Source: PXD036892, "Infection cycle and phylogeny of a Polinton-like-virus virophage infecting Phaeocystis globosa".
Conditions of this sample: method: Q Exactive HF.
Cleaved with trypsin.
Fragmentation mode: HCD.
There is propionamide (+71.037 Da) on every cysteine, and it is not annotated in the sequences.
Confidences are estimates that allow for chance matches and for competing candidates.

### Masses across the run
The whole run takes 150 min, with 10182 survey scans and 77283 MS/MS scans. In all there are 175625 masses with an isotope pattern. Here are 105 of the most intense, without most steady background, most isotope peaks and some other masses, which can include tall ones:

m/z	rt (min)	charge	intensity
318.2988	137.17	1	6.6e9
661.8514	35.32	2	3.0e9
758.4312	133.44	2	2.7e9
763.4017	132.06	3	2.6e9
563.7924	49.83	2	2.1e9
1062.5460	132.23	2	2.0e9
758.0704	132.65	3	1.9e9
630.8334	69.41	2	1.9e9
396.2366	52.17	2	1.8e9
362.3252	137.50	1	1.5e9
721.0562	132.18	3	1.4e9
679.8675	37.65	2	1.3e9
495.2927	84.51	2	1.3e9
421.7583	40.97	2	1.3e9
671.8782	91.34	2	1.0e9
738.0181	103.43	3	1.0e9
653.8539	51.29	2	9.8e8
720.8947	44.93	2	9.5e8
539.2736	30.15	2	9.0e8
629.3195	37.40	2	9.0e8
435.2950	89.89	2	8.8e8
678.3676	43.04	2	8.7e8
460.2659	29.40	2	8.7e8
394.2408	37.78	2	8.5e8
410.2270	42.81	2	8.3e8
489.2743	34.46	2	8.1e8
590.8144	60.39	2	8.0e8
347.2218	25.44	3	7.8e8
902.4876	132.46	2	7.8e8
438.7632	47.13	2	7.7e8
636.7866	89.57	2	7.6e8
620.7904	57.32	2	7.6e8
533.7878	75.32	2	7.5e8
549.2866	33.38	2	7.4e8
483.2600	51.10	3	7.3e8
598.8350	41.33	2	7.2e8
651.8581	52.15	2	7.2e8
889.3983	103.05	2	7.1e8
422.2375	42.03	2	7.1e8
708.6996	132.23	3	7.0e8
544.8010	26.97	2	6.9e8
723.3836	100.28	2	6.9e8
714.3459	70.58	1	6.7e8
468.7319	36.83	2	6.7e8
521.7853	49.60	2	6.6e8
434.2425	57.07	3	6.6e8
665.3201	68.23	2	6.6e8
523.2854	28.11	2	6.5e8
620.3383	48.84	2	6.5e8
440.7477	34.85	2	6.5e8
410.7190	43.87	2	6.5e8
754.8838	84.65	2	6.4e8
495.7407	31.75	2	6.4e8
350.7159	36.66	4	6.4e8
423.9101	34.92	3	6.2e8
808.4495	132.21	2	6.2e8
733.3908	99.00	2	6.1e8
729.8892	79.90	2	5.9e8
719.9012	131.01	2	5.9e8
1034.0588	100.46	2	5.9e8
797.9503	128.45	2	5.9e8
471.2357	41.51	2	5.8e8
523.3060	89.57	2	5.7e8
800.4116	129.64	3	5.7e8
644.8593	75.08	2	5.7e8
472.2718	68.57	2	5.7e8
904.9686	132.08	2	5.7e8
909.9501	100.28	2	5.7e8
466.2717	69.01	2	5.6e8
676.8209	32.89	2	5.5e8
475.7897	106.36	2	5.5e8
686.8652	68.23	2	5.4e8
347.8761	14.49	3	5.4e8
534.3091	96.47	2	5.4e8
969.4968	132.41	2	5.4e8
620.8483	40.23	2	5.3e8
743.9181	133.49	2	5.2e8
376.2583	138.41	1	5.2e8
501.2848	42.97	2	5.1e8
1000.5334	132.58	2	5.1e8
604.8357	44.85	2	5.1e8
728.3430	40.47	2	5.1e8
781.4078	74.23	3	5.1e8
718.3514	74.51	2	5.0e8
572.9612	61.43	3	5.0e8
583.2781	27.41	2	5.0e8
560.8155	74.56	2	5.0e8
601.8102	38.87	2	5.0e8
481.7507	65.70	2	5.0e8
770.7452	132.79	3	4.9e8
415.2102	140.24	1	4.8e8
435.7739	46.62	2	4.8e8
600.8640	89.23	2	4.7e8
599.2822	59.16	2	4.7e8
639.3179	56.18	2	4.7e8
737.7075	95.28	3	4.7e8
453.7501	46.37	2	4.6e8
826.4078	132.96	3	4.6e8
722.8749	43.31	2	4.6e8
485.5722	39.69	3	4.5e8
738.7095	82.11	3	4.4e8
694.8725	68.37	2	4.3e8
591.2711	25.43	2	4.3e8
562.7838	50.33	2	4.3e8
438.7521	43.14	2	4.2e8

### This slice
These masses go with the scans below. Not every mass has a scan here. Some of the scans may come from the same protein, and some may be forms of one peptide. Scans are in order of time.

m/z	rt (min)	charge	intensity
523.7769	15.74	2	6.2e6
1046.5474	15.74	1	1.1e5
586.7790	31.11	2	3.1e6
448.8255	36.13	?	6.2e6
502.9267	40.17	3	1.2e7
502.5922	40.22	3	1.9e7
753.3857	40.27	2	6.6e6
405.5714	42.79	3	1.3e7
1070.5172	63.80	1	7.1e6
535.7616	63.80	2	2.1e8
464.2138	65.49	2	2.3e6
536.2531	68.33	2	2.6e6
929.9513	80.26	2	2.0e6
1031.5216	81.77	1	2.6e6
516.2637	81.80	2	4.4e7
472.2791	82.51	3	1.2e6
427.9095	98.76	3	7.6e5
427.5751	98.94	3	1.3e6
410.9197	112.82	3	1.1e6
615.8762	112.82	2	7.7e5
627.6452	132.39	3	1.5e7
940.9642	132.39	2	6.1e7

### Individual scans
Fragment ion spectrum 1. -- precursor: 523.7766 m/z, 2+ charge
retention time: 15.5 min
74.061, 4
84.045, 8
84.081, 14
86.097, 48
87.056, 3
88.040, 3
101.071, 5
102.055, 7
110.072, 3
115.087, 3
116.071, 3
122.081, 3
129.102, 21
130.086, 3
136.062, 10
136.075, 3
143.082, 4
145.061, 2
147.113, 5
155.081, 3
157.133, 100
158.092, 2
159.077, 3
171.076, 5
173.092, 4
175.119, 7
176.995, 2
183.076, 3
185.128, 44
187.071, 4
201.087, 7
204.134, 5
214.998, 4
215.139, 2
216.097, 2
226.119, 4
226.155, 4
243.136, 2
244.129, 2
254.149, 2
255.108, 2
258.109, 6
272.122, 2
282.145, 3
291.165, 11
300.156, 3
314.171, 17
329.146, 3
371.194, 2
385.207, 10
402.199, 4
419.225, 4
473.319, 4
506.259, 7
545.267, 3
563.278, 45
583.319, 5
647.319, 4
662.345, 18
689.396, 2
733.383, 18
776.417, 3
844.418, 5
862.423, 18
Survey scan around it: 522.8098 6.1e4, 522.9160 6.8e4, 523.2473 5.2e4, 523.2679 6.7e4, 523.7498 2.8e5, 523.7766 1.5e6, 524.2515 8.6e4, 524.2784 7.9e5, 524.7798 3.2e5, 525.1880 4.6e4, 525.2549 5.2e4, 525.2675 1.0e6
Likeliest peptide: AIEAVGSQSGK (very high, 99%)
Source protein: Peptidyl-prolyl cis-trans isomerase (PANT1444_LOCUS21811, A0A7S0I674, Phaeocystis antarctica)
Peak assignments: 84.05 is imm E-H2O, 84.08 is imm K-NH3, 86.10 is imm L/I, 101.07 is imm Q, 102.06 is imm E, 129.10 is y1-H2O, 130.09 is y1-NH3, 145.06 is GS internal, 147.11 is y1, 157.13 is a2, 173.09 is EA-CO internal, 183.08 is EA-H2O internal, 185.13 is b2, 201.09 is EA internal, 204.13 is y2, 215.14 is IE-CO internal, 216.10 is SQ internal, 226.12 is VGS-H2O internal, 243.14 is IE internal, 244.13 is VGS internal, 282.15 is y6++, 291.17 is y3, 300.16 is EAV internal, 314.17 is b3, 385.21 is b4, 402.20 is y4-NH3, 419.23 is y4, 506.26 is y5, 545.27 is y6-H2O, 563.28 is y6, 662.35 is y7, 733.38 is y8, 844.42 is y9-H2O, 862.42 is y9

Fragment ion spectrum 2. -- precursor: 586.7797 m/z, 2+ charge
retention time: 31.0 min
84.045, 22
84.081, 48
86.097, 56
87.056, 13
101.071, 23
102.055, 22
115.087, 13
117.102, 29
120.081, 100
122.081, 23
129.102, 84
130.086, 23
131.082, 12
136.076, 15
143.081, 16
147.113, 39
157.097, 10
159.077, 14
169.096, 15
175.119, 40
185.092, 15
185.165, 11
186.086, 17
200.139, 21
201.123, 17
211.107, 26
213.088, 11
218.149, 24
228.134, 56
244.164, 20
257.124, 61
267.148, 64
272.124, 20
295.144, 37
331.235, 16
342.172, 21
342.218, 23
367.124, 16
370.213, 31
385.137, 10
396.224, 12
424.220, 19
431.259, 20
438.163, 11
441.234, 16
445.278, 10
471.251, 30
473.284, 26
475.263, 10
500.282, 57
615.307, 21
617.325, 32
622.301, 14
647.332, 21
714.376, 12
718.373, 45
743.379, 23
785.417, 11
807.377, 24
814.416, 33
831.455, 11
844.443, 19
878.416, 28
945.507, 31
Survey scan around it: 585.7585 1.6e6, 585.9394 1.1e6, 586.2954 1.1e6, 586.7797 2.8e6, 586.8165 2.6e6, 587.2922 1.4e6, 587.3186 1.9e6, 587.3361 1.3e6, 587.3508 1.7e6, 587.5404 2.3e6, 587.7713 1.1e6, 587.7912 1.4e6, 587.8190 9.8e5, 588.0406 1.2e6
Likeliest peptide: FFAGQM(+15.99)TAAGR (very high, 99%)
Source protein: proton-translocating NAD(P)(+) transhydrogenase (PANT1444_LOCUS2865, A0A7S0E4I4, Phaeocystis antarctica)
Peak assignments: 84.05 is imm Q-NH3, 101.07 is imm Q, 120.08 is imm F, 175.12 is y1, 267.15 is a2, 295.14 is b2, 475.26 is y5, 622.30 is y6, 743.38 is y8-CH4SO, 807.38 is y8, 814.42 is y9-CH4SO, 878.42 is y9

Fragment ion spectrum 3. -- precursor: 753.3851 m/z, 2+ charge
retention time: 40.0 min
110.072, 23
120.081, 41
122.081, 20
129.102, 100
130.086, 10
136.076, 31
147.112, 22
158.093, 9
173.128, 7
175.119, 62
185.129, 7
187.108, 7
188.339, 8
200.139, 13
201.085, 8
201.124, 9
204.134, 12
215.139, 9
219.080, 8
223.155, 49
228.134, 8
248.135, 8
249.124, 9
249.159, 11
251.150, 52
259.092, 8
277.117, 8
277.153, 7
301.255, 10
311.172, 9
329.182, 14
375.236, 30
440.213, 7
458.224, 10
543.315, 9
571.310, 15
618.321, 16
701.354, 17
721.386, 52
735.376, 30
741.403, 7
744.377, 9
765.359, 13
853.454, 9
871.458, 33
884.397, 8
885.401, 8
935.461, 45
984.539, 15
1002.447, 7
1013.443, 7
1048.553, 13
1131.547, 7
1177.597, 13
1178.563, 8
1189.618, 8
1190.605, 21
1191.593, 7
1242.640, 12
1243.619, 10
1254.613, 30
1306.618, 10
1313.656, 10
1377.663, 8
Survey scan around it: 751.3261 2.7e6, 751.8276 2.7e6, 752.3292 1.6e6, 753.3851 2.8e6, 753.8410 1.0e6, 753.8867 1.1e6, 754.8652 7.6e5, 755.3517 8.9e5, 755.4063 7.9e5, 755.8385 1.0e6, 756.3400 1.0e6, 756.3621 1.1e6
Likeliest peptide: KAEELGLM(+15.99)AGDTVR (very high, 99%)
Source protein: Vesicle-fusing ATPase (PANT1444_LOCUS8166, A0A7S0EJ99, Phaeocystis antarctica)
Peak assignments: 158.09 is y1-NH3, 175.12 is y1, 200.14 is b2, 311.17 is b3-H2O, 329.18 is b3, 375.24 is y3, 440.21 is b4-H2O, 458.22 is b4, 543.32 is a5, 571.31 is b5, 618.32 is y6, 701.35 is y7-CH4SO, 721.39 is precursor-CH4SO++, 741.40 is b7, 744.38 is precursor-H2O++, 765.36 is y7, 935.46 is y9, 1048.55 is y10, 1131.55 is b11, 1177.60 is y11, 1242.64 is y12-CH4SO, 1306.62 is y12, 1313.66 is b13-H2O, 1377.66 is y13

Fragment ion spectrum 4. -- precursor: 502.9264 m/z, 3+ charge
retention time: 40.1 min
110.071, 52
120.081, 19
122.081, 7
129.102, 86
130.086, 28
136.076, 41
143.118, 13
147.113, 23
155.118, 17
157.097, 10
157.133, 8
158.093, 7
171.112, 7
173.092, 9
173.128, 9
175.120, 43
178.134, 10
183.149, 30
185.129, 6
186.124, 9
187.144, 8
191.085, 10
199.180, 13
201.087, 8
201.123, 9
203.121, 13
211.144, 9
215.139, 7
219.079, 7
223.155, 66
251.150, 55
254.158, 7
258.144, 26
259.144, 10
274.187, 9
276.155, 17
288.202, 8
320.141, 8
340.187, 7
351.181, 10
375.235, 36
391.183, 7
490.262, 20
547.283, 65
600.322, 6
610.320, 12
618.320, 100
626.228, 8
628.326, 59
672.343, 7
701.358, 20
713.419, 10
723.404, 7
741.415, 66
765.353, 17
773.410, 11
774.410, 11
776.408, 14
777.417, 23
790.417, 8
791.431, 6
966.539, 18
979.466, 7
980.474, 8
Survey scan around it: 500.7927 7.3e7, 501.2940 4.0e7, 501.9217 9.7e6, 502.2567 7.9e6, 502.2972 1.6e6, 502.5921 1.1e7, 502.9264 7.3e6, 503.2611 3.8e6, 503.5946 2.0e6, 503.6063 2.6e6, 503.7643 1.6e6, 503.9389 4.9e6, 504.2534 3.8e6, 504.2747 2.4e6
Likeliest peptide: KAEELGLM(+15.99)AGDTVR selected as M+1 (very high, 99%)
Source protein: Vesicle-fusing ATPase (PANT1444_LOCUS8166, A0A7S0EJ99, Phaeocystis antarctica)
Peak assignments: 158.09 is y1-NH3, 175.12 is y1, 274.19 is y2, 375.24 is y3, 490.26 is y4, 547.28 is y5, 610.32 is b6-H2O, 618.32 is y6, 628.33 is b6, 701.36 is y7-CH4SO, 713.42 is a7, 723.40 is b7-H2O, 741.42 is b7, 765.35 is y7

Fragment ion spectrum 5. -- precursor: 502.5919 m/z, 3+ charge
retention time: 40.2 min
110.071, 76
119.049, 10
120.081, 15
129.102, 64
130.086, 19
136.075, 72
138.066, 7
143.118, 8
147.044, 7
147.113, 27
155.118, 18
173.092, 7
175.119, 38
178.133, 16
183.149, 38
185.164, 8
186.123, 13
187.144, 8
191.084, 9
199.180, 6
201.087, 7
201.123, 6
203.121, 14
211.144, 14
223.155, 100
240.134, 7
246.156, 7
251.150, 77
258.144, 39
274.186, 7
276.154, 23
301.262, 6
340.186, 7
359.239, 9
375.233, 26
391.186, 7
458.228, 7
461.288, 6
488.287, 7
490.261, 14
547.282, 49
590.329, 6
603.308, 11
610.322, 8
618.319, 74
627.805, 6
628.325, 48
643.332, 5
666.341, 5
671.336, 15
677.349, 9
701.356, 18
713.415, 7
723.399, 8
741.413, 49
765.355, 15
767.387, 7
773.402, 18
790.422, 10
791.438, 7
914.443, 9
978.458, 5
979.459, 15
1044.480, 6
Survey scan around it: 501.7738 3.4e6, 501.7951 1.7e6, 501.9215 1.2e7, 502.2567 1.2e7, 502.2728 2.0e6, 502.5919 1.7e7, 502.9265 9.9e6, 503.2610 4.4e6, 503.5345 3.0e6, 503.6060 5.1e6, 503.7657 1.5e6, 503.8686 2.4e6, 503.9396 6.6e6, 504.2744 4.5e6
The same neutral mass as scan 3, in a different charge state and at about the same time. Shared peaks include scan 3's b4, b7, y1, y3, y6 and y7.
Likeliest peptide: KAEELGLM(+15.99)AGDTVR (very high, 99%)
Source protein: Vesicle-fusing ATPase (PANT1444_LOCUS8166, A0A7S0EJ99, Phaeocystis antarctica)
Peak assignments: 175.12 is y1, 274.19 is y2, 375.23 is y3, 458.23 is b4, 490.26 is y4, 547.28 is y5, 610.32 is b6-H2O, 618.32 is y6, 628.33 is b6, 701.36 is y7-CH4SO, 713.42 is a7, 723.40 is b7-H2O, 741.41 is b7, 765.36 is y7

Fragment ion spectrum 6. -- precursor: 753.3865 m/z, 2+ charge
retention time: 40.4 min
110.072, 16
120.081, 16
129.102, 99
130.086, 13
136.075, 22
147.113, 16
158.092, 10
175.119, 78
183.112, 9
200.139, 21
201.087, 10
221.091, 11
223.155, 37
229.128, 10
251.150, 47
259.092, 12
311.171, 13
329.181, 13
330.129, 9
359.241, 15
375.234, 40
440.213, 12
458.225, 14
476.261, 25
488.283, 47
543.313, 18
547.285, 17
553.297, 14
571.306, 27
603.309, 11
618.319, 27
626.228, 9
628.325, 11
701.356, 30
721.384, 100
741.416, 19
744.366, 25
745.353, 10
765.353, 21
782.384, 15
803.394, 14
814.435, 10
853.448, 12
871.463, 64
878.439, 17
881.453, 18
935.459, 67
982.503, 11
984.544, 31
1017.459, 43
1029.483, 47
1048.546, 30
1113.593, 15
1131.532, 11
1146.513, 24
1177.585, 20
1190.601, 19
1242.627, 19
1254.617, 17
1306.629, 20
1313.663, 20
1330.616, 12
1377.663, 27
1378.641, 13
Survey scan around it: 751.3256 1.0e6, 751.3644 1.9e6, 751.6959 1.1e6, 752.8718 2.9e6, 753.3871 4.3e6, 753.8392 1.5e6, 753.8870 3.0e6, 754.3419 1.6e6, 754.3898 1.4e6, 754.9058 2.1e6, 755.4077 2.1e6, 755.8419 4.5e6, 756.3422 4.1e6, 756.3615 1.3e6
The same precursor as scan 3 and at about the same time. Shared peaks include that scan's y3, y6, y7, y9, y10, y11, y12 and y13.
Likeliest peptide: KAEELGLM(+15.99)AGDTVR (very high, 99%)
Source protein: Vesicle-fusing ATPase (PANT1444_LOCUS8166, A0A7S0EJ99, Phaeocystis antarctica)
Peak assignments: 158.09 is y1-NH3, 175.12 is y1, 183.11 is b2-NH3, 200.14 is b2, 311.17 is b3-H2O, 329.18 is b3, 330.13 is AEE internal, 375.23 is y3, 440.21 is b4-H2O, 458.23 is b4, 543.31 is a5, 547.29 is y5, 553.30 is b5-H2O, 571.31 is b5, 618.32 is y6, 628.33 is b6, 701.36 is y7-CH4SO, 721.38 is precursor-CH4SO++, 741.42 is b7, 765.35 is y7, 814.44 is y8-CH4SO, 871.46 is y9-CH4SO, 878.44 is y8, 935.46 is y9, 984.54 is y10-CH4SO, 1048.55 is y10, 1113.59 is y11-CH4SO, 1131.53 is b11, 1177.59 is y11, 1242.63 is y12-CH4SO, 1306.63 is y12, 1313.66 is y13-CH4SO, 1377.66 is y13

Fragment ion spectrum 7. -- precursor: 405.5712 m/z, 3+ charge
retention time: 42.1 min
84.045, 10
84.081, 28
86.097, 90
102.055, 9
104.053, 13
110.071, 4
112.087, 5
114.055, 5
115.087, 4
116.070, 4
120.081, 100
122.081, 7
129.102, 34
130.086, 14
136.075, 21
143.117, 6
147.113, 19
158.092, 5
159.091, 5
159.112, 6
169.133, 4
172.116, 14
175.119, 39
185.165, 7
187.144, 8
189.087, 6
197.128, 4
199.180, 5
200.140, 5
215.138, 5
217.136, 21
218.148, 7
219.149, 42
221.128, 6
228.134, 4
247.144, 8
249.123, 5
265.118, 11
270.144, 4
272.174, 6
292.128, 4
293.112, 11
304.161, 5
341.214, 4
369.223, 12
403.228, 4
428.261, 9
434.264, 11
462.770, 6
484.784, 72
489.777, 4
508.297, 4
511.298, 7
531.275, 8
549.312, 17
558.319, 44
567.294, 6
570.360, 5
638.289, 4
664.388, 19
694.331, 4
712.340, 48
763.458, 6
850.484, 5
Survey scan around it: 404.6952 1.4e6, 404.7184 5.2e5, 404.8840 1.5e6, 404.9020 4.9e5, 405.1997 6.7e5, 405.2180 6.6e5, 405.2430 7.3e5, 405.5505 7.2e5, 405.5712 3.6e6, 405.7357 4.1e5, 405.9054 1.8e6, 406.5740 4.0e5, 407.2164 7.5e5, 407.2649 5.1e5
Likeliest peptide: VFTSVGVRPPR (very high, 99%)
Source protein: Vesicle-fusing ATPase (PANT1444_LOCUS8166, A0A7S0EJ99, Phaeocystis antarctica)
Peak assignments: 112.09 is imm R-NH3, 120.08 is imm F, 158.09 is y1-NH3, 175.12 is y1, 189.09 is TS internal, 219.15 is a2, 221.13 is FT-CO internal, 247.14 is b2, 249.12 is FT internal, 272.17 is y2, 341.21 is y6++, 369.22 is y3, 434.26 is y8++, 484.78 is y9++, 508.30 is y4-NH3, 549.31 is y10-H2O++, 558.32 is y10++, 664.39 is y6-NH3, 763.46 is y7-NH3, 850.48 is y8-NH3

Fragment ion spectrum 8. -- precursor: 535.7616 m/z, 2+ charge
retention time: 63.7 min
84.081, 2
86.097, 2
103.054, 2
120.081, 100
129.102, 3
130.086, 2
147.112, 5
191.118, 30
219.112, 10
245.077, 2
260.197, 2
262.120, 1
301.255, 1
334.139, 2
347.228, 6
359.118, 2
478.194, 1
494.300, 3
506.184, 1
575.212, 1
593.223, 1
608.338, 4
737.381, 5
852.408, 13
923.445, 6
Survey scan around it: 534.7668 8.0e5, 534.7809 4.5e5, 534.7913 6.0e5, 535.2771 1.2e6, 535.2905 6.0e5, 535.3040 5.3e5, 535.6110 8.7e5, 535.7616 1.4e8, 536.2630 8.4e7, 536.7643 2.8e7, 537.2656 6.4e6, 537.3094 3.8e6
Likeliest peptide: FADENFSLK (very high, 99%)
Source protein: Peptidyl-prolyl cis-trans isomerase (PANT1444_LOCUS21811, A0A7S0I674, Phaeocystis antarctica)
Peak assignments: 84.08 is imm K-NH3, 86.10 is imm L/I, 120.08 is imm F, 129.10 is y1-H2O, 130.09 is y1-NH3, 147.11 is y1, 191.12 is a2, 219.11 is b2, 245.08 is DE internal, 260.20 is y2, 262.12 is NF internal, 334.14 is b3, 347.23 is y3, 359.12 is DEN internal, 478.19 is ENFS internal, 494.30 is y4, 506.18 is DENF internal, 608.34 is y5, 737.38 is y6, 852.41 is y7, 923.45 is y8

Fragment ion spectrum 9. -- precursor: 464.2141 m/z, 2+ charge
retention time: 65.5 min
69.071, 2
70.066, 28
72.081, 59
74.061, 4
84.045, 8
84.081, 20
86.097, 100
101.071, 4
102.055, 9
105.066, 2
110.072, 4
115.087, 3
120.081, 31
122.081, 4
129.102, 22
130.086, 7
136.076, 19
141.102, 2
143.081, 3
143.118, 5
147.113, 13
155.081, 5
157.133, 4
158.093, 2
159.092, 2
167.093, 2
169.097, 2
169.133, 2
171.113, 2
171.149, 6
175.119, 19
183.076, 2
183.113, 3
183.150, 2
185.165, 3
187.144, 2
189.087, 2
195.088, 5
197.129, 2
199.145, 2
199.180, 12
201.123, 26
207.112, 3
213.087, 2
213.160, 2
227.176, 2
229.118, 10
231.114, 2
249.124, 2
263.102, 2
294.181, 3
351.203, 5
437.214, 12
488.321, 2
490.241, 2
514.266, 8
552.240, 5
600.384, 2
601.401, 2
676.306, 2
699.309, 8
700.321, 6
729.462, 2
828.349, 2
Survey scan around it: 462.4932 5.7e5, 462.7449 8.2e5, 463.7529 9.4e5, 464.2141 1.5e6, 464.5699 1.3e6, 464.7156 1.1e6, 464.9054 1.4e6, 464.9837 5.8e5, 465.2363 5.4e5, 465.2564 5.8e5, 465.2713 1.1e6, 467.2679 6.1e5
Likeliest peptide: VEFDFDR (very high, 98%)
Source protein: Plastid lipid-associated protein/fibrillin conserved domain-containing protein (PANT1444_LOCUS11481, A0A7S0EPI4, Phaeocystis antarctica)
Peak assignments: 72.08 is imm V, 84.05 is imm E-H2O, 102.06 is imm E, 120.08 is imm F, 158.09 is y1-NH3, 175.12 is y1, 201.12 is a2, 229.12 is b2, 437.21 is y3, 552.24 is y4, 699.31 is y5, 828.35 is y6

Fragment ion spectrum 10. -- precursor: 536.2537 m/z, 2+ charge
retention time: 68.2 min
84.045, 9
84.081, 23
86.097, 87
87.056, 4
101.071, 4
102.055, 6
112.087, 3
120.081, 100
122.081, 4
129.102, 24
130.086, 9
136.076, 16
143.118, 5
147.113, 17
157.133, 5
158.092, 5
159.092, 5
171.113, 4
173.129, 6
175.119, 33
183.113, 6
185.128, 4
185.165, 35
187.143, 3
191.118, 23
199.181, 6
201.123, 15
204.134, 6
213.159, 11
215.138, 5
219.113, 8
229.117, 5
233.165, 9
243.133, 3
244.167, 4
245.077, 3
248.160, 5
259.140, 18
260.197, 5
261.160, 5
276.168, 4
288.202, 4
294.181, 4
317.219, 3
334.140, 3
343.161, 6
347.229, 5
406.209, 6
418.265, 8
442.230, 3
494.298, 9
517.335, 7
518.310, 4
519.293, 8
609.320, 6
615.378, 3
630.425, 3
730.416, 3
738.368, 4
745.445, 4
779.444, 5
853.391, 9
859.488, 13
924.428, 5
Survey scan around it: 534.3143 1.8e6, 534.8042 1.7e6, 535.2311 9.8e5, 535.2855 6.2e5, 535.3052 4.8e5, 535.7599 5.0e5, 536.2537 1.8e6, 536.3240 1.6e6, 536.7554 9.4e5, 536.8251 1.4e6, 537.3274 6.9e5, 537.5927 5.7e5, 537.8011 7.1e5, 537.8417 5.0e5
Compared with scan 8, this peptide measures about 0.98 Da heavier. Shared peaks include scan 8's b2, b3, y1, y2, y3 and y4. Moved by the same mass: that scan's y5 to 609.32, y6 to 738.37, y7 to 853.39, y8 to 924.43.
Likeliest peptide: FADEN(+0.98)FSLK (very high, 99%)
Source protein: Peptidyl-prolyl cis-trans isomerase (PANT1444_LOCUS21811, A0A7S0I674, Phaeocystis antarctica)
Peak assignments: 84.05 is imm E-H2O, 84.08 is imm K-NH3, 86.10 is imm L/I, 102.06 is imm E, 120.08 is imm F, 129.10 is y1-H2O, 130.09 is y1-NH3, 147.11 is y1, 173.13 is SL-CO internal, 183.11 is SL-H2O internal, 191.12 is a2, 201.12 is SL internal, 219.11 is b2, 245.08 is DE internal, 260.20 is y2, 334.14 is b3, 347.23 is y3, 494.30 is y4, 609.32 is y5, 738.37 is y6, 853.39 is y7, 924.43 is y8

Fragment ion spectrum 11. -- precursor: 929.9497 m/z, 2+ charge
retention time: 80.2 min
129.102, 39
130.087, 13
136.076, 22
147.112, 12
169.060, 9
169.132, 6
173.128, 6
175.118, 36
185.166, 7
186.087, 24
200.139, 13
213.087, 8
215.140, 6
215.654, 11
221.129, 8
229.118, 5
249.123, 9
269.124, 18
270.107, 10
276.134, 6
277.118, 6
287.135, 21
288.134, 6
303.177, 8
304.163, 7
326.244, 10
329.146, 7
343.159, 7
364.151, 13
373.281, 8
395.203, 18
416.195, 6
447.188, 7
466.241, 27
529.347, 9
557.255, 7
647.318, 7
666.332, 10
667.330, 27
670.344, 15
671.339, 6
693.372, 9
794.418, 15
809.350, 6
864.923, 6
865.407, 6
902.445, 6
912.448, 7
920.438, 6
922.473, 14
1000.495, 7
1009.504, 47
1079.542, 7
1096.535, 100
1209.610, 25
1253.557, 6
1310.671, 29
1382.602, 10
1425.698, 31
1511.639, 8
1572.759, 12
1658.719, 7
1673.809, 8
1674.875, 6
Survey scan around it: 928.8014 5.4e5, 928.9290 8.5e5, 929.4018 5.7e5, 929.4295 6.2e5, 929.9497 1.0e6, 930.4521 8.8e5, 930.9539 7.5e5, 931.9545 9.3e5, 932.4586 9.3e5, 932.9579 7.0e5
Likeliest peptide: GQTFDTLSSQTNIAGYR (very high, 99%)
Source protein: proton-translocating NAD(P)(+) transhydrogenase (PANT1444_LOCUS2865, A0A7S0E4I4, Phaeocystis antarctica)
Peak assignments: 136.08 is imm Y, 169.06 is b2-NH3, 175.12 is y1, 186.09 is b2, 215.14 is TL internal, 221.13 is TF-CO internal, 249.12 is TF internal, 269.12 is b3-H2O, 270.11 is b3-NH3, 287.14 is b3, 364.15 is TFD internal, 395.20 is y3, 416.20 is b4-H2O, 466.24 is y4, 647.32 is y12-NH3++, 693.37 is y6, 794.42 is y7, 922.47 is y8, 1009.50 is y9, 1096.54 is y10, 1209.61 is y11, 1310.67 is y12, 1425.70 is y13, 1572.76 is y14, 1673.81 is y15

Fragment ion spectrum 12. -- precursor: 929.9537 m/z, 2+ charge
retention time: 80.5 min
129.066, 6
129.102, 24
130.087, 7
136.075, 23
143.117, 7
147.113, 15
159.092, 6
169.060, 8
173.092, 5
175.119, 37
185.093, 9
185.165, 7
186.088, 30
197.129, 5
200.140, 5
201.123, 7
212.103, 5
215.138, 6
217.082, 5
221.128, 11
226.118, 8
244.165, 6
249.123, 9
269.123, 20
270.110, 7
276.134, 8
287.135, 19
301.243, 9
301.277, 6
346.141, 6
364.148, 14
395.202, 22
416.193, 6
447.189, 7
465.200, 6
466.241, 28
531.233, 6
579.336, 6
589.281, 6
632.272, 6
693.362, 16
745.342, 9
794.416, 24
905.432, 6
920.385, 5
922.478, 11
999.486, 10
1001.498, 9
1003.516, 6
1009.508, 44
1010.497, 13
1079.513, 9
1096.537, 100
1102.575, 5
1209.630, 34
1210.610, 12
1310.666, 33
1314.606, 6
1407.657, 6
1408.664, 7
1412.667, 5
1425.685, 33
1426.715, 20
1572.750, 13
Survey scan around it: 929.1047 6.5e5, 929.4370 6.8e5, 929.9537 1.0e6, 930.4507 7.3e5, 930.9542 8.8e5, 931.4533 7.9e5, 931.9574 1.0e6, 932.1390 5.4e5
Same precursor as scan 11 and at about the same time. The peaks in common include that scan's y7, y8, y9, y10, y11, y12, y13 and y14.
Likeliest peptide: GQTFDTLSSQTNIAGYR (very high, 99%)
Source protein: proton-translocating NAD(P)(+) transhydrogenase (PANT1444_LOCUS2865, A0A7S0E4I4, Phaeocystis antarctica)
Peak assignments: 129.07 is AG internal, 136.08 is imm Y, 169.06 is b2-NH3, 175.12 is y1, 186.09 is b2, 197.13 is TL-H2O internal, 201.12 is LS internal, 215.14 is TL internal, 217.08 is DT internal, 221.13 is TF-CO internal, 249.12 is TF internal, 269.12 is b3-H2O, 270.11 is b3-NH3, 287.14 is b3, 346.14 is TFD-H2O internal, 364.15 is TFD internal, 395.20 is y3, 416.19 is b4-H2O, 465.20 is TFDT internal, 466.24 is y4, 632.27 is b6-H2O, 693.36 is y6, 745.34 is b7-H2O, 794.42 is y7, 905.43 is y8-NH3, 920.39 is b9-NH3, 922.48 is y8, 1009.51 is y9, 1079.51 is y10-NH3, 1096.54 is y10, 1209.63 is y11, 1310.67 is y12, 1408.66 is y13-NH3, 1425.69 is y13, 1572.75 is y14

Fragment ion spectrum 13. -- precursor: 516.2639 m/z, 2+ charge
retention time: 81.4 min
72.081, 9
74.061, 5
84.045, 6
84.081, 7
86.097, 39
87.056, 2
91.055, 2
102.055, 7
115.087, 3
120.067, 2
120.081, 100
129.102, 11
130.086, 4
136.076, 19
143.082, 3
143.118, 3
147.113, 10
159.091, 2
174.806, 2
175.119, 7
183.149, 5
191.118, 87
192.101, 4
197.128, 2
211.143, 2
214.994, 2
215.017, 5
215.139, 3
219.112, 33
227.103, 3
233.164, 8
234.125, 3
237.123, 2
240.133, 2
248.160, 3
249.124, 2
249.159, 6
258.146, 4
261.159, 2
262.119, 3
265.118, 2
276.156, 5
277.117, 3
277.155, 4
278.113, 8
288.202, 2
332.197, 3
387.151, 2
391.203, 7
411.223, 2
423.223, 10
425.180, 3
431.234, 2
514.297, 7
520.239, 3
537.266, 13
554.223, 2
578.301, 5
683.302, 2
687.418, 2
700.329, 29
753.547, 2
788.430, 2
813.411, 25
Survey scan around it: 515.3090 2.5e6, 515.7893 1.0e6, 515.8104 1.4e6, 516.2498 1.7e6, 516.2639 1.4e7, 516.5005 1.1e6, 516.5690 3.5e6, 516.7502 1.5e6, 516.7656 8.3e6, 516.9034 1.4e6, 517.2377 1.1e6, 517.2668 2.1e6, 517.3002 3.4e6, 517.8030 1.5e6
Likeliest peptide: AFLYNFEK (very high, 99%)
Source protein: UTP--glucose-1-phosphate uridylyltransferase (PANT1444_LOCUS7692, A0A6T7QSX2, Phaeocystis antarctica)
Peak assignments: 84.05 is imm E-H2O, 84.08 is imm K-NH3, 86.10 is imm L/I, 87.06 is imm N, 102.06 is imm E, 120.08 is imm F, 129.10 is y1-H2O, 130.09 is y1-NH3, 136.08 is imm Y, 147.11 is y1, 191.12 is a2, 219.11 is b2, 233.16 is FL-CO internal, 234.13 is NF-CO internal, 249.12 is FE-CO internal, 249.16 is LY-CO internal, 258.15 is y2-H2O, 261.16 is FL internal, 262.12 is NF internal, 276.16 is y2, 277.12 is FE internal, 277.16 is LY internal, 278.11 is YN internal, 332.20 is b3, 423.22 is y3, 425.18 is YNF internal, 520.24 is y4-NH3, 537.27 is y4, 554.22 is YNFE internal, 683.30 is y5-NH3, 700.33 is y5, 813.41 is y6

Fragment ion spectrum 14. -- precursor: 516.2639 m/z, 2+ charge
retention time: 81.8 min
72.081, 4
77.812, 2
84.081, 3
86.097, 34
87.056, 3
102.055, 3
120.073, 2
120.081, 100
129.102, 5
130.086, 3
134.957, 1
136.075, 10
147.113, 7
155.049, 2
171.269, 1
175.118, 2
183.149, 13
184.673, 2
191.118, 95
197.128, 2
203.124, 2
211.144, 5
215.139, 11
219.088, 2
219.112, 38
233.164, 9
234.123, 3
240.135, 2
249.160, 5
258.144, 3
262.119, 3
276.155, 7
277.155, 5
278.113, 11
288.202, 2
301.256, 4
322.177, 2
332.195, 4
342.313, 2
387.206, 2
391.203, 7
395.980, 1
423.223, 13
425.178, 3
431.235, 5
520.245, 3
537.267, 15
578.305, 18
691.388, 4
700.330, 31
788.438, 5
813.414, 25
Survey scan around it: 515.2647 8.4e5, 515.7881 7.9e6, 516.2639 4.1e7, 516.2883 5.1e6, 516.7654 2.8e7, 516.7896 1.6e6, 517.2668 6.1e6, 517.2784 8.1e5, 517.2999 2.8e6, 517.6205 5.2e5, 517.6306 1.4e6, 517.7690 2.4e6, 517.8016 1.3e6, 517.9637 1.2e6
The same precursor as scan 13 and at about the same time. Recurring here: that scan's b2, b3, y1, y2, y3, y4, y5 and y6.
Likeliest peptide: AFLYNFEK (very high, 99%)
Source protein: UTP--glucose-1-phosphate uridylyltransferase (PANT1444_LOCUS7692, A0A6T7QSX2, Phaeocystis antarctica)
Peak assignments: 84.08 is imm K-NH3, 86.10 is imm L/I, 87.06 is imm N, 102.06 is imm E, 120.08 is imm F, 129.10 is y1-H2O, 130.09 is y1-NH3, 136.08 is imm Y, 147.11 is y1, 191.12 is a2, 219.11 is b2, 234.12 is NF-CO internal, 249.16 is LY-CO internal, 258.14 is y2-H2O, 262.12 is NF internal, 276.16 is y2, 277.16 is LY internal, 278.11 is YN internal, 332.20 is b3, 423.22 is y3, 425.18 is YNF internal, 520.25 is y4-NH3, 537.27 is y4, 700.33 is y5, 813.41 is y6

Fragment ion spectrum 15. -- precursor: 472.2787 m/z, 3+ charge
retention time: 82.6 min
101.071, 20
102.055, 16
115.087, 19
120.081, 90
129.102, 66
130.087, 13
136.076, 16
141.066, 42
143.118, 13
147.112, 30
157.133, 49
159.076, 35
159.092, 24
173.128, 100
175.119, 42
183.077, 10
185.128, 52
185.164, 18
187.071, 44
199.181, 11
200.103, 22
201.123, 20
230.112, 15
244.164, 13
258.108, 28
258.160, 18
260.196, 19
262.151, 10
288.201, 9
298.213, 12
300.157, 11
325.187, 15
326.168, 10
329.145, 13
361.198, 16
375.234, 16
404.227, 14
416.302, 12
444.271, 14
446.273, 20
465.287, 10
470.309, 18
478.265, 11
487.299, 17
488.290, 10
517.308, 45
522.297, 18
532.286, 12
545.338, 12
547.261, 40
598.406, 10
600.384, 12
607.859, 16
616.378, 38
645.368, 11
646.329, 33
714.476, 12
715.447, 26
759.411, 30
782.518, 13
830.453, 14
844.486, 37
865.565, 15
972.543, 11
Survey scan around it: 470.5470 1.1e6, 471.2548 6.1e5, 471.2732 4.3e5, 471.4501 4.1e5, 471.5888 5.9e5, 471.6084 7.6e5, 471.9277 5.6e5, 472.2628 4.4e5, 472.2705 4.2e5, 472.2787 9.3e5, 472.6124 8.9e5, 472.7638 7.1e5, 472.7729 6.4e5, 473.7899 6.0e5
Likeliest peptide: TVWVM(+15.99)ALKPVVR (very high, 99%)
Source protein: Uncharacterized protein (PANT1444_LOCUS16592, A0A7S0HUL9, Phaeocystis antarctica)
Peak assignments: 159.09 is imm W, 173.13 is a2, 175.12 is y1, 201.12 is b2, 465.29 is y8++, 470.31 is y4, 598.41 is y5, 607.86 is y10++, 782.52 is y7, 865.57 is y8-CH4SO

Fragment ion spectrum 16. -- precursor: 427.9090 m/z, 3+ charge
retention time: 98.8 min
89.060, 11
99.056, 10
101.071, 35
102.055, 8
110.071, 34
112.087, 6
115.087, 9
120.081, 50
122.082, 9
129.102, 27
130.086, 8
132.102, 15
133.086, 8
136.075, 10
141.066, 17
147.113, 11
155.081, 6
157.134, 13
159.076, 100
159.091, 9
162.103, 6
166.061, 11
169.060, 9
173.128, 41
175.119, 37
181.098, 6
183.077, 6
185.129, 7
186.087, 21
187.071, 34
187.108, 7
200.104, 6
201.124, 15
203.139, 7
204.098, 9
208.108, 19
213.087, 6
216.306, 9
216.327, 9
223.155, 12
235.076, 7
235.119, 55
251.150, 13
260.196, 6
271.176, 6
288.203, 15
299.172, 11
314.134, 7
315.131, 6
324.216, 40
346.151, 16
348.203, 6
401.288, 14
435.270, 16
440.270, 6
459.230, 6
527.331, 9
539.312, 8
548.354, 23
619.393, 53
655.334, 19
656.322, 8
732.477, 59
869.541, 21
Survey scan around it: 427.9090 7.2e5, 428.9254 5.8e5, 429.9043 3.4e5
Likeliest peptide: DAQPHLAFLLR selected as M+1 (very high, 99%)
Source protein: Uncharacterized protein (PANT1444_LOCUS7650, A0A7S0EED9, Phaeocystis antarctica)
Peak assignments: 101.07 is imm Q, 110.07 is imm H, 112.09 is imm R-NH3, 120.08 is imm F, 157.13 is LA-CO internal, 159.08 is a2, 169.06 is b2-H2O, 175.12 is y1, 185.13 is LA internal, 187.07 is b2, 200.10 is AQ internal, 223.16 is HL-CO internal, 235.12 is PH internal, 251.15 is HL internal, 271.18 is y2-NH3, 288.20 is y2, 315.13 is b3, 348.20 is PHL internal, 401.29 is y3, 435.27 is y7++, 539.31 is y9-NH3++, 548.35 is y4, 619.39 is y5, 732.48 is y6, 869.54 is y7

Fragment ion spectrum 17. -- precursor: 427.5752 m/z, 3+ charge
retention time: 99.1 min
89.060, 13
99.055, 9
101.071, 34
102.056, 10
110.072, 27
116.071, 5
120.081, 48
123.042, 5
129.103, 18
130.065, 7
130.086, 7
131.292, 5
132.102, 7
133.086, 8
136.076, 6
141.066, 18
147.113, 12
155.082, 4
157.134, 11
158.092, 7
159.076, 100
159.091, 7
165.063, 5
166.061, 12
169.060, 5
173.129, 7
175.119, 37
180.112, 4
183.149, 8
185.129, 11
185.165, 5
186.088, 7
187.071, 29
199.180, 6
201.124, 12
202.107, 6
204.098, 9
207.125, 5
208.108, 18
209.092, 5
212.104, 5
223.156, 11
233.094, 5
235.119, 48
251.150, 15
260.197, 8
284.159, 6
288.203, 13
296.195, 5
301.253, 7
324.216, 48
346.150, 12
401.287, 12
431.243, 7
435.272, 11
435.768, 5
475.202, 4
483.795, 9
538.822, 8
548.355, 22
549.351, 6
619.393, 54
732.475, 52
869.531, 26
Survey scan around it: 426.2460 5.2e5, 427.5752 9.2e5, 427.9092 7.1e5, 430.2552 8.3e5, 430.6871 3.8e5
Likeliest peptide: DAQPHLAFLLR (very high, 99%)
Source protein: Uncharacterized protein (PANT1444_LOCUS7650, A0A7S0EED9, Phaeocystis antarctica)
Peak assignments: 101.07 is imm Q, 110.07 is imm H, 120.08 is imm F, 157.13 is LA-CO internal, 158.09 is y1-NH3, 159.08 is a2, 169.06 is b2-H2O, 175.12 is y1, 185.13 is LA internal, 187.07 is b2, 207.13 is PH-CO internal, 223.16 is HL-CO internal, 235.12 is PH internal, 251.15 is HL internal, 288.20 is y2, 401.29 is y3, 435.27 is y7++, 483.80 is y8++, 548.36 is y4, 619.39 is y5, 732.48 is y6, 869.53 is y7

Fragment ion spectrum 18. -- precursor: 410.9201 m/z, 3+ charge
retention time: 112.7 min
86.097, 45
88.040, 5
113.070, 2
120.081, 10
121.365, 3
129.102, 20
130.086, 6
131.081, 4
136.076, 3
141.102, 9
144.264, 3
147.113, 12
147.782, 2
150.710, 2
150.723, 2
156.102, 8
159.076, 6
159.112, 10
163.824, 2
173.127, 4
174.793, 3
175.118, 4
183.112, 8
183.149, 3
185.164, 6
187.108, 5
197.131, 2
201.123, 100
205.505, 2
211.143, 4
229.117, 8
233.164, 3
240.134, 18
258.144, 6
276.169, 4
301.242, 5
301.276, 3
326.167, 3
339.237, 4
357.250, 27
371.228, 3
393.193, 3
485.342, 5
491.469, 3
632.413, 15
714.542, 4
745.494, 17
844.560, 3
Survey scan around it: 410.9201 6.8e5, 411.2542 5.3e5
Likeliest peptide: DIASVLFKPLK (very high, 98%)
Source protein: proton-translocating NAD(P)(+) transhydrogenase (PANT1444_LOCUS2865, A0A7S0E4I4, Phaeocystis antarctica)
Peak assignments: 86.10 is imm L/I, 88.04 is a1, 120.08 is imm F, 129.10 is y1-H2O, 130.09 is y1-NH3, 131.08 is AS-CO internal, 147.11 is y1, 159.08 is AS internal, 159.11 is SV-CO internal, 183.15 is PL-CO internal, 187.11 is SV internal, 201.12 is a2, 211.14 is PL internal, 229.12 is b2, 240.13 is ASV-H2O internal, 258.14 is ASV internal, 276.17 is FK internal, 339.24 is y3-H2O, 357.25 is y3, 371.23 is IASV internal, 485.34 is y4, 632.41 is y5, 745.49 is y6, 844.56 is y7

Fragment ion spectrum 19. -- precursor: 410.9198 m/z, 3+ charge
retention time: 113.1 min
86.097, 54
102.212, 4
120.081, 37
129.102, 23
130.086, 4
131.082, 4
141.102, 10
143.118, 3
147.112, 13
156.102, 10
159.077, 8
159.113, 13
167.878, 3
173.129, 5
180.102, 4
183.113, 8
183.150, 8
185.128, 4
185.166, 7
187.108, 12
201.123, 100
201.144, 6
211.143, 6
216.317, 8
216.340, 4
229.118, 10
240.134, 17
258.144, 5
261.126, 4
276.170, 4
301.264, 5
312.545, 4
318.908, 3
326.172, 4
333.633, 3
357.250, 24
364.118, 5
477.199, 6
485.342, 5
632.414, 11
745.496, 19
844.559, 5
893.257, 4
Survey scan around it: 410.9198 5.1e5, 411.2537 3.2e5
The same precursor as scan 18 and at about the same time. Shared peaks include scan 18's b2, y1, y3, y4, y5, y6 and y7.
Likeliest peptide: DIASVLFKPLK (very high, 98%)
Source protein: proton-translocating NAD(P)(+) transhydrogenase (PANT1444_LOCUS2865, A0A7S0E4I4, Phaeocystis antarctica)
Peak assignments: 86.10 is imm L/I, 120.08 is imm F, 129.10 is y1-H2O, 130.09 is y1-NH3, 131.08 is AS-CO internal, 147.11 is y1, 159.08 is AS internal, 159.11 is SV-CO internal, 183.15 is PL-CO internal, 185.13 is IA internal, 187.11 is SV internal, 201.12 is a2, 211.14 is PL internal, 229.12 is b2, 240.13 is ASV-H2O internal, 258.14 is ASV internal, 276.17 is FK internal, 357.25 is y3, 485.34 is y4, 632.41 is y5, 745.50 is y6, 844.56 is y7

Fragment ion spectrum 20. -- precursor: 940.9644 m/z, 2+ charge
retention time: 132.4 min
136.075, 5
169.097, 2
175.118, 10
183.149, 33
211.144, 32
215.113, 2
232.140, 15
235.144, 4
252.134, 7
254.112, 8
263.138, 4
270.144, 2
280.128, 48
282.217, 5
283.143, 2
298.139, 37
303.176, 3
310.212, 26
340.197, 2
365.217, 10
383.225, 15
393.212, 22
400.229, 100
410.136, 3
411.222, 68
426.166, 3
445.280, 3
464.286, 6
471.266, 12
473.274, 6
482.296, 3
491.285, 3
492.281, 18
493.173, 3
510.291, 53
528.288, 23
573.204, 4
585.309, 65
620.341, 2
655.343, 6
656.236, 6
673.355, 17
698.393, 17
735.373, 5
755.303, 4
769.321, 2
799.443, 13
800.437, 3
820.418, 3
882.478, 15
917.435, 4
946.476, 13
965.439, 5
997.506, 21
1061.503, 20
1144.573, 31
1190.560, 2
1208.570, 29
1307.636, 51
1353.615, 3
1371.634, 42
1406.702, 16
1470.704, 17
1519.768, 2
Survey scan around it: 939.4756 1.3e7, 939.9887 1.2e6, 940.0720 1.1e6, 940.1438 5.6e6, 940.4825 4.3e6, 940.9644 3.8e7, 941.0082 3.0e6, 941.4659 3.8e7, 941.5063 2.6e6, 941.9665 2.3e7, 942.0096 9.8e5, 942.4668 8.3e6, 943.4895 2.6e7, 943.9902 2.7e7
Likeliest peptide: (+42.01)-GTPIVYFDM(+15.99)TIGGAPAGR (very high, 99%)
Source protein: Peptidyl-prolyl cis-trans isomerase (PANT1444_LOCUS21811, A0A7S0I674, Phaeocystis antarctica)
Peak assignments: 136.08 is imm Y, 169.10 is AP internal, 175.12 is y1, 183.15 is PI-CO internal, 211.14 is PI internal, 215.11 is y2-NH3, 232.14 is y2, 235.14 is VY-CO internal, 263.14 is VY internal, 270.14 is a3, 280.13 is b3-H2O, 298.14 is b3, 303.18 is y3, 310.21 is PIV internal, 393.21 is b4-H2O, 400.23 is y4, 410.14 is FDM(+15.99) internal, 411.22 is b4, 426.17 is YFD internal, 471.27 is y5, 473.27 is PIVY internal, 482.30 is a5, 492.28 is b5-H2O, 510.29 is b5, 528.29 is y6, 573.20 is YFDM(+15.99) internal, 585.31 is y7, 620.34 is PIVYF internal, 655.34 is b6-H2O, 673.36 is b6, 698.39 is y8, 735.37 is PIVYFD internal, 799.44 is y9, 820.42 is b7, 882.48 is y10-CH4SO, 917.44 is b8-H2O, 946.48 is y10, 997.51 is y11-CH4SO, 1061.50 is y11, 1144.57 is y12-CH4SO, 1190.56 is y12-H2O, 1208.57 is y12, 1307.64 is y13-CH4SO, 1371.63 is y13, 1406.70 is y14-CH4SO, 1470.70 is y14

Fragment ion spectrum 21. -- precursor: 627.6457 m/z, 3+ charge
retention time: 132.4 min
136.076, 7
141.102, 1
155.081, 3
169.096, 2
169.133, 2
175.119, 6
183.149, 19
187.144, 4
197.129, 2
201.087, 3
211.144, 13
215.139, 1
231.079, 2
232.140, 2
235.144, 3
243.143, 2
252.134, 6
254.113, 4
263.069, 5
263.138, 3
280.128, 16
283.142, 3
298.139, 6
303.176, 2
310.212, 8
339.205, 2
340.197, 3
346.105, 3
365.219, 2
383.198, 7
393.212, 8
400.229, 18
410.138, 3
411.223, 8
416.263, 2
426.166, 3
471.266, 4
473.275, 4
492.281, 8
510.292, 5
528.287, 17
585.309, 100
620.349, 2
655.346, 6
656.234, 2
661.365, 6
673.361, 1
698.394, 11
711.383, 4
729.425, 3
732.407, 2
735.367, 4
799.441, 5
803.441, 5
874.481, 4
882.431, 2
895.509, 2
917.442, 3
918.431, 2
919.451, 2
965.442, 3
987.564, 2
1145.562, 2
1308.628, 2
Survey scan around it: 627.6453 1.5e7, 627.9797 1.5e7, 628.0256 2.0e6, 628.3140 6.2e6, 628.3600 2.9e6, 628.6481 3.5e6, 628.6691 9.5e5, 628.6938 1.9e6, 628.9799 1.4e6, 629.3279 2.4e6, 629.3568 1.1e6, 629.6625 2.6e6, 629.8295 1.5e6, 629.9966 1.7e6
Same neutral mass as scan 20, in a different charge state and at about the same time. The peaks in common include scan 20's y2, y3, y4, y5, y6, y7, y8 and y9.
Likeliest peptide: (+42.01)-GTPIVYFDM(+15.99)TIGGAPAGR (very high, 99%)
Source protein: Peptidyl-prolyl cis-trans isomerase (PANT1444_LOCUS21811, A0A7S0I674, Phaeocystis antarctica)
Peak assignments: 136.08 is imm Y, 141.10 is AP-CO internal, 169.10 is AP internal, 175.12 is y1, 183.15 is PI-CO internal, 187.14 is TI-CO internal, 197.13 is TI-H2O internal, 201.09 is b2, 211.14 is PI internal, 215.14 is TI internal, 232.14 is y2, 235.14 is VY-CO internal, 263.07 is DM(+15.99) internal, 263.14 is VY internal, 280.13 is b3-H2O, 298.14 is b3, 303.18 is y3, 310.21 is PIV internal, 393.21 is b4-H2O, 400.23 is y4, 410.14 is FDM(+15.99) internal, 411.22 is b4, 426.17 is YFD internal, 471.27 is y5, 473.28 is PIVY internal, 492.28 is b5-H2O, 510.29 is b5, 528.29 is y6, 585.31 is y7, 655.35 is b6-H2O, 673.36 is b6, 698.39 is y8, 735.37 is PIVYFD internal, 799.44 is y9, 917.44 is b8-H2O

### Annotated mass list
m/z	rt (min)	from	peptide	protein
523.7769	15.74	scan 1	AIEAVGSQSGK	Peptidyl-prolyl cis-trans isomerase (A0A7S0I674)
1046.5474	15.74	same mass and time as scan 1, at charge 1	AIEAVGSQSGK	Peptidyl-prolyl cis-trans isomerase (A0A7S0I674)
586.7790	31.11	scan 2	FFAGQM(+15.99)TAAGR	proton-translocating NAD(P)(+) transhydrogenase (A0A7S0E4I4)
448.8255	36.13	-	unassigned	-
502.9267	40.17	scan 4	KAEELGLM(+15.99)AGDTVR selected as M+1	Vesicle-fusing ATPase (A0A7S0EJ99)
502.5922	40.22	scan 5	KAEELGLM(+15.99)AGDTVR	Vesicle-fusing ATPase (A0A7S0EJ99)
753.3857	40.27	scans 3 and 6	KAEELGLM(+15.99)AGDTVR	Vesicle-fusing ATPase (A0A7S0EJ99)
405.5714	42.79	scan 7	VFTSVGVRPPR	Vesicle-fusing ATPase (A0A7S0EJ99)
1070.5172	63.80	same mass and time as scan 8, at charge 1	FADENFSLK	Peptidyl-prolyl cis-trans isomerase (A0A7S0I674)
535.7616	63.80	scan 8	FADENFSLK	Peptidyl-prolyl cis-trans isomerase (A0A7S0I674)
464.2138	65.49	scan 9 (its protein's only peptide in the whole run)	VEFDFDR	Plastid lipid-associated protein/fibrillin conserved domain-containing protein (A0A7S0EPI4) (rests on one peptide)
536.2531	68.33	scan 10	FADEN(+0.98)FSLK	Peptidyl-prolyl cis-trans isomerase (A0A7S0I674)
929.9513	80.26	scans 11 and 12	GQTFDTLSSQTNIAGYR	proton-translocating NAD(P)(+) transhydrogenase (A0A7S0E4I4)
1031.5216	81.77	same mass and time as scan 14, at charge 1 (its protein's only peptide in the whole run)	AFLYNFEK	UTP--glucose-1-phosphate uridylyltransferase (A0A6T7QSX2) (rests on one peptide)
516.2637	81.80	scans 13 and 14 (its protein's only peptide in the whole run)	AFLYNFEK	UTP--glucose-1-phosphate uridylyltransferase (A0A6T7QSX2) (rests on one peptide)
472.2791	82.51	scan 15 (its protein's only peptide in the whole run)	TVWVM(+15.99)ALKPVVR	Uncharacterized protein (A0A7S0HUL9) (rests on one peptide)
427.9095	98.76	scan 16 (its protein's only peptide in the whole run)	DAQPHLAFLLR selected as M+1	Uncharacterized protein (A0A7S0EED9) (rests on one peptide)
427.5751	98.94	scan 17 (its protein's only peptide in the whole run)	DAQPHLAFLLR	Uncharacterized protein (A0A7S0EED9) (rests on one peptide)
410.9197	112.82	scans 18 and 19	DIASVLFKPLK	proton-translocating NAD(P)(+) transhydrogenase (A0A7S0E4I4)
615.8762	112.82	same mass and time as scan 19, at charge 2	DIASVLFKPLK	proton-translocating NAD(P)(+) transhydrogenase (A0A7S0E4I4)
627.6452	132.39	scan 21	(+42.01)-GTPIVYFDM(+15.99)TIGGAPAGR	Peptidyl-prolyl cis-trans isomerase (A0A7S0I674)
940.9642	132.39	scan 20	(+42.01)-GTPIVYFDM(+15.99)TIGGAPAGR	Peptidyl-prolyl cis-trans isomerase (A0A7S0I674)

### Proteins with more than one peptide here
- Scans 1, 8, 10, 20 and 21: 3 peptides of Peptidyl-prolyl cis-trans isomerase (PANT1444_LOCUS21811, A0A7S0I674, Phaeocystis antarctica). These scans cover residues 2-19, 90-98 and 148-158 of its 172 residues.
- Scans 2, 11, 12, 18 and 19: 3 peptides of proton-translocating NAD(P)(+) transhydrogenase (PANT1444_LOCUS2865, A0A7S0E4I4, Phaeocystis antarctica). These scans cover residues 197-213, 225-235 and 885-895 of its 1051 residues.
- Scans 3, 4, 5, 6 and 7: 2 peptides of Vesicle-fusing ATPase (PANT1444_LOCUS8166, A0A7S0EJ99, Phaeocystis antarctica). These scans cover residues 132-145 and 321-331 of its 344 residues.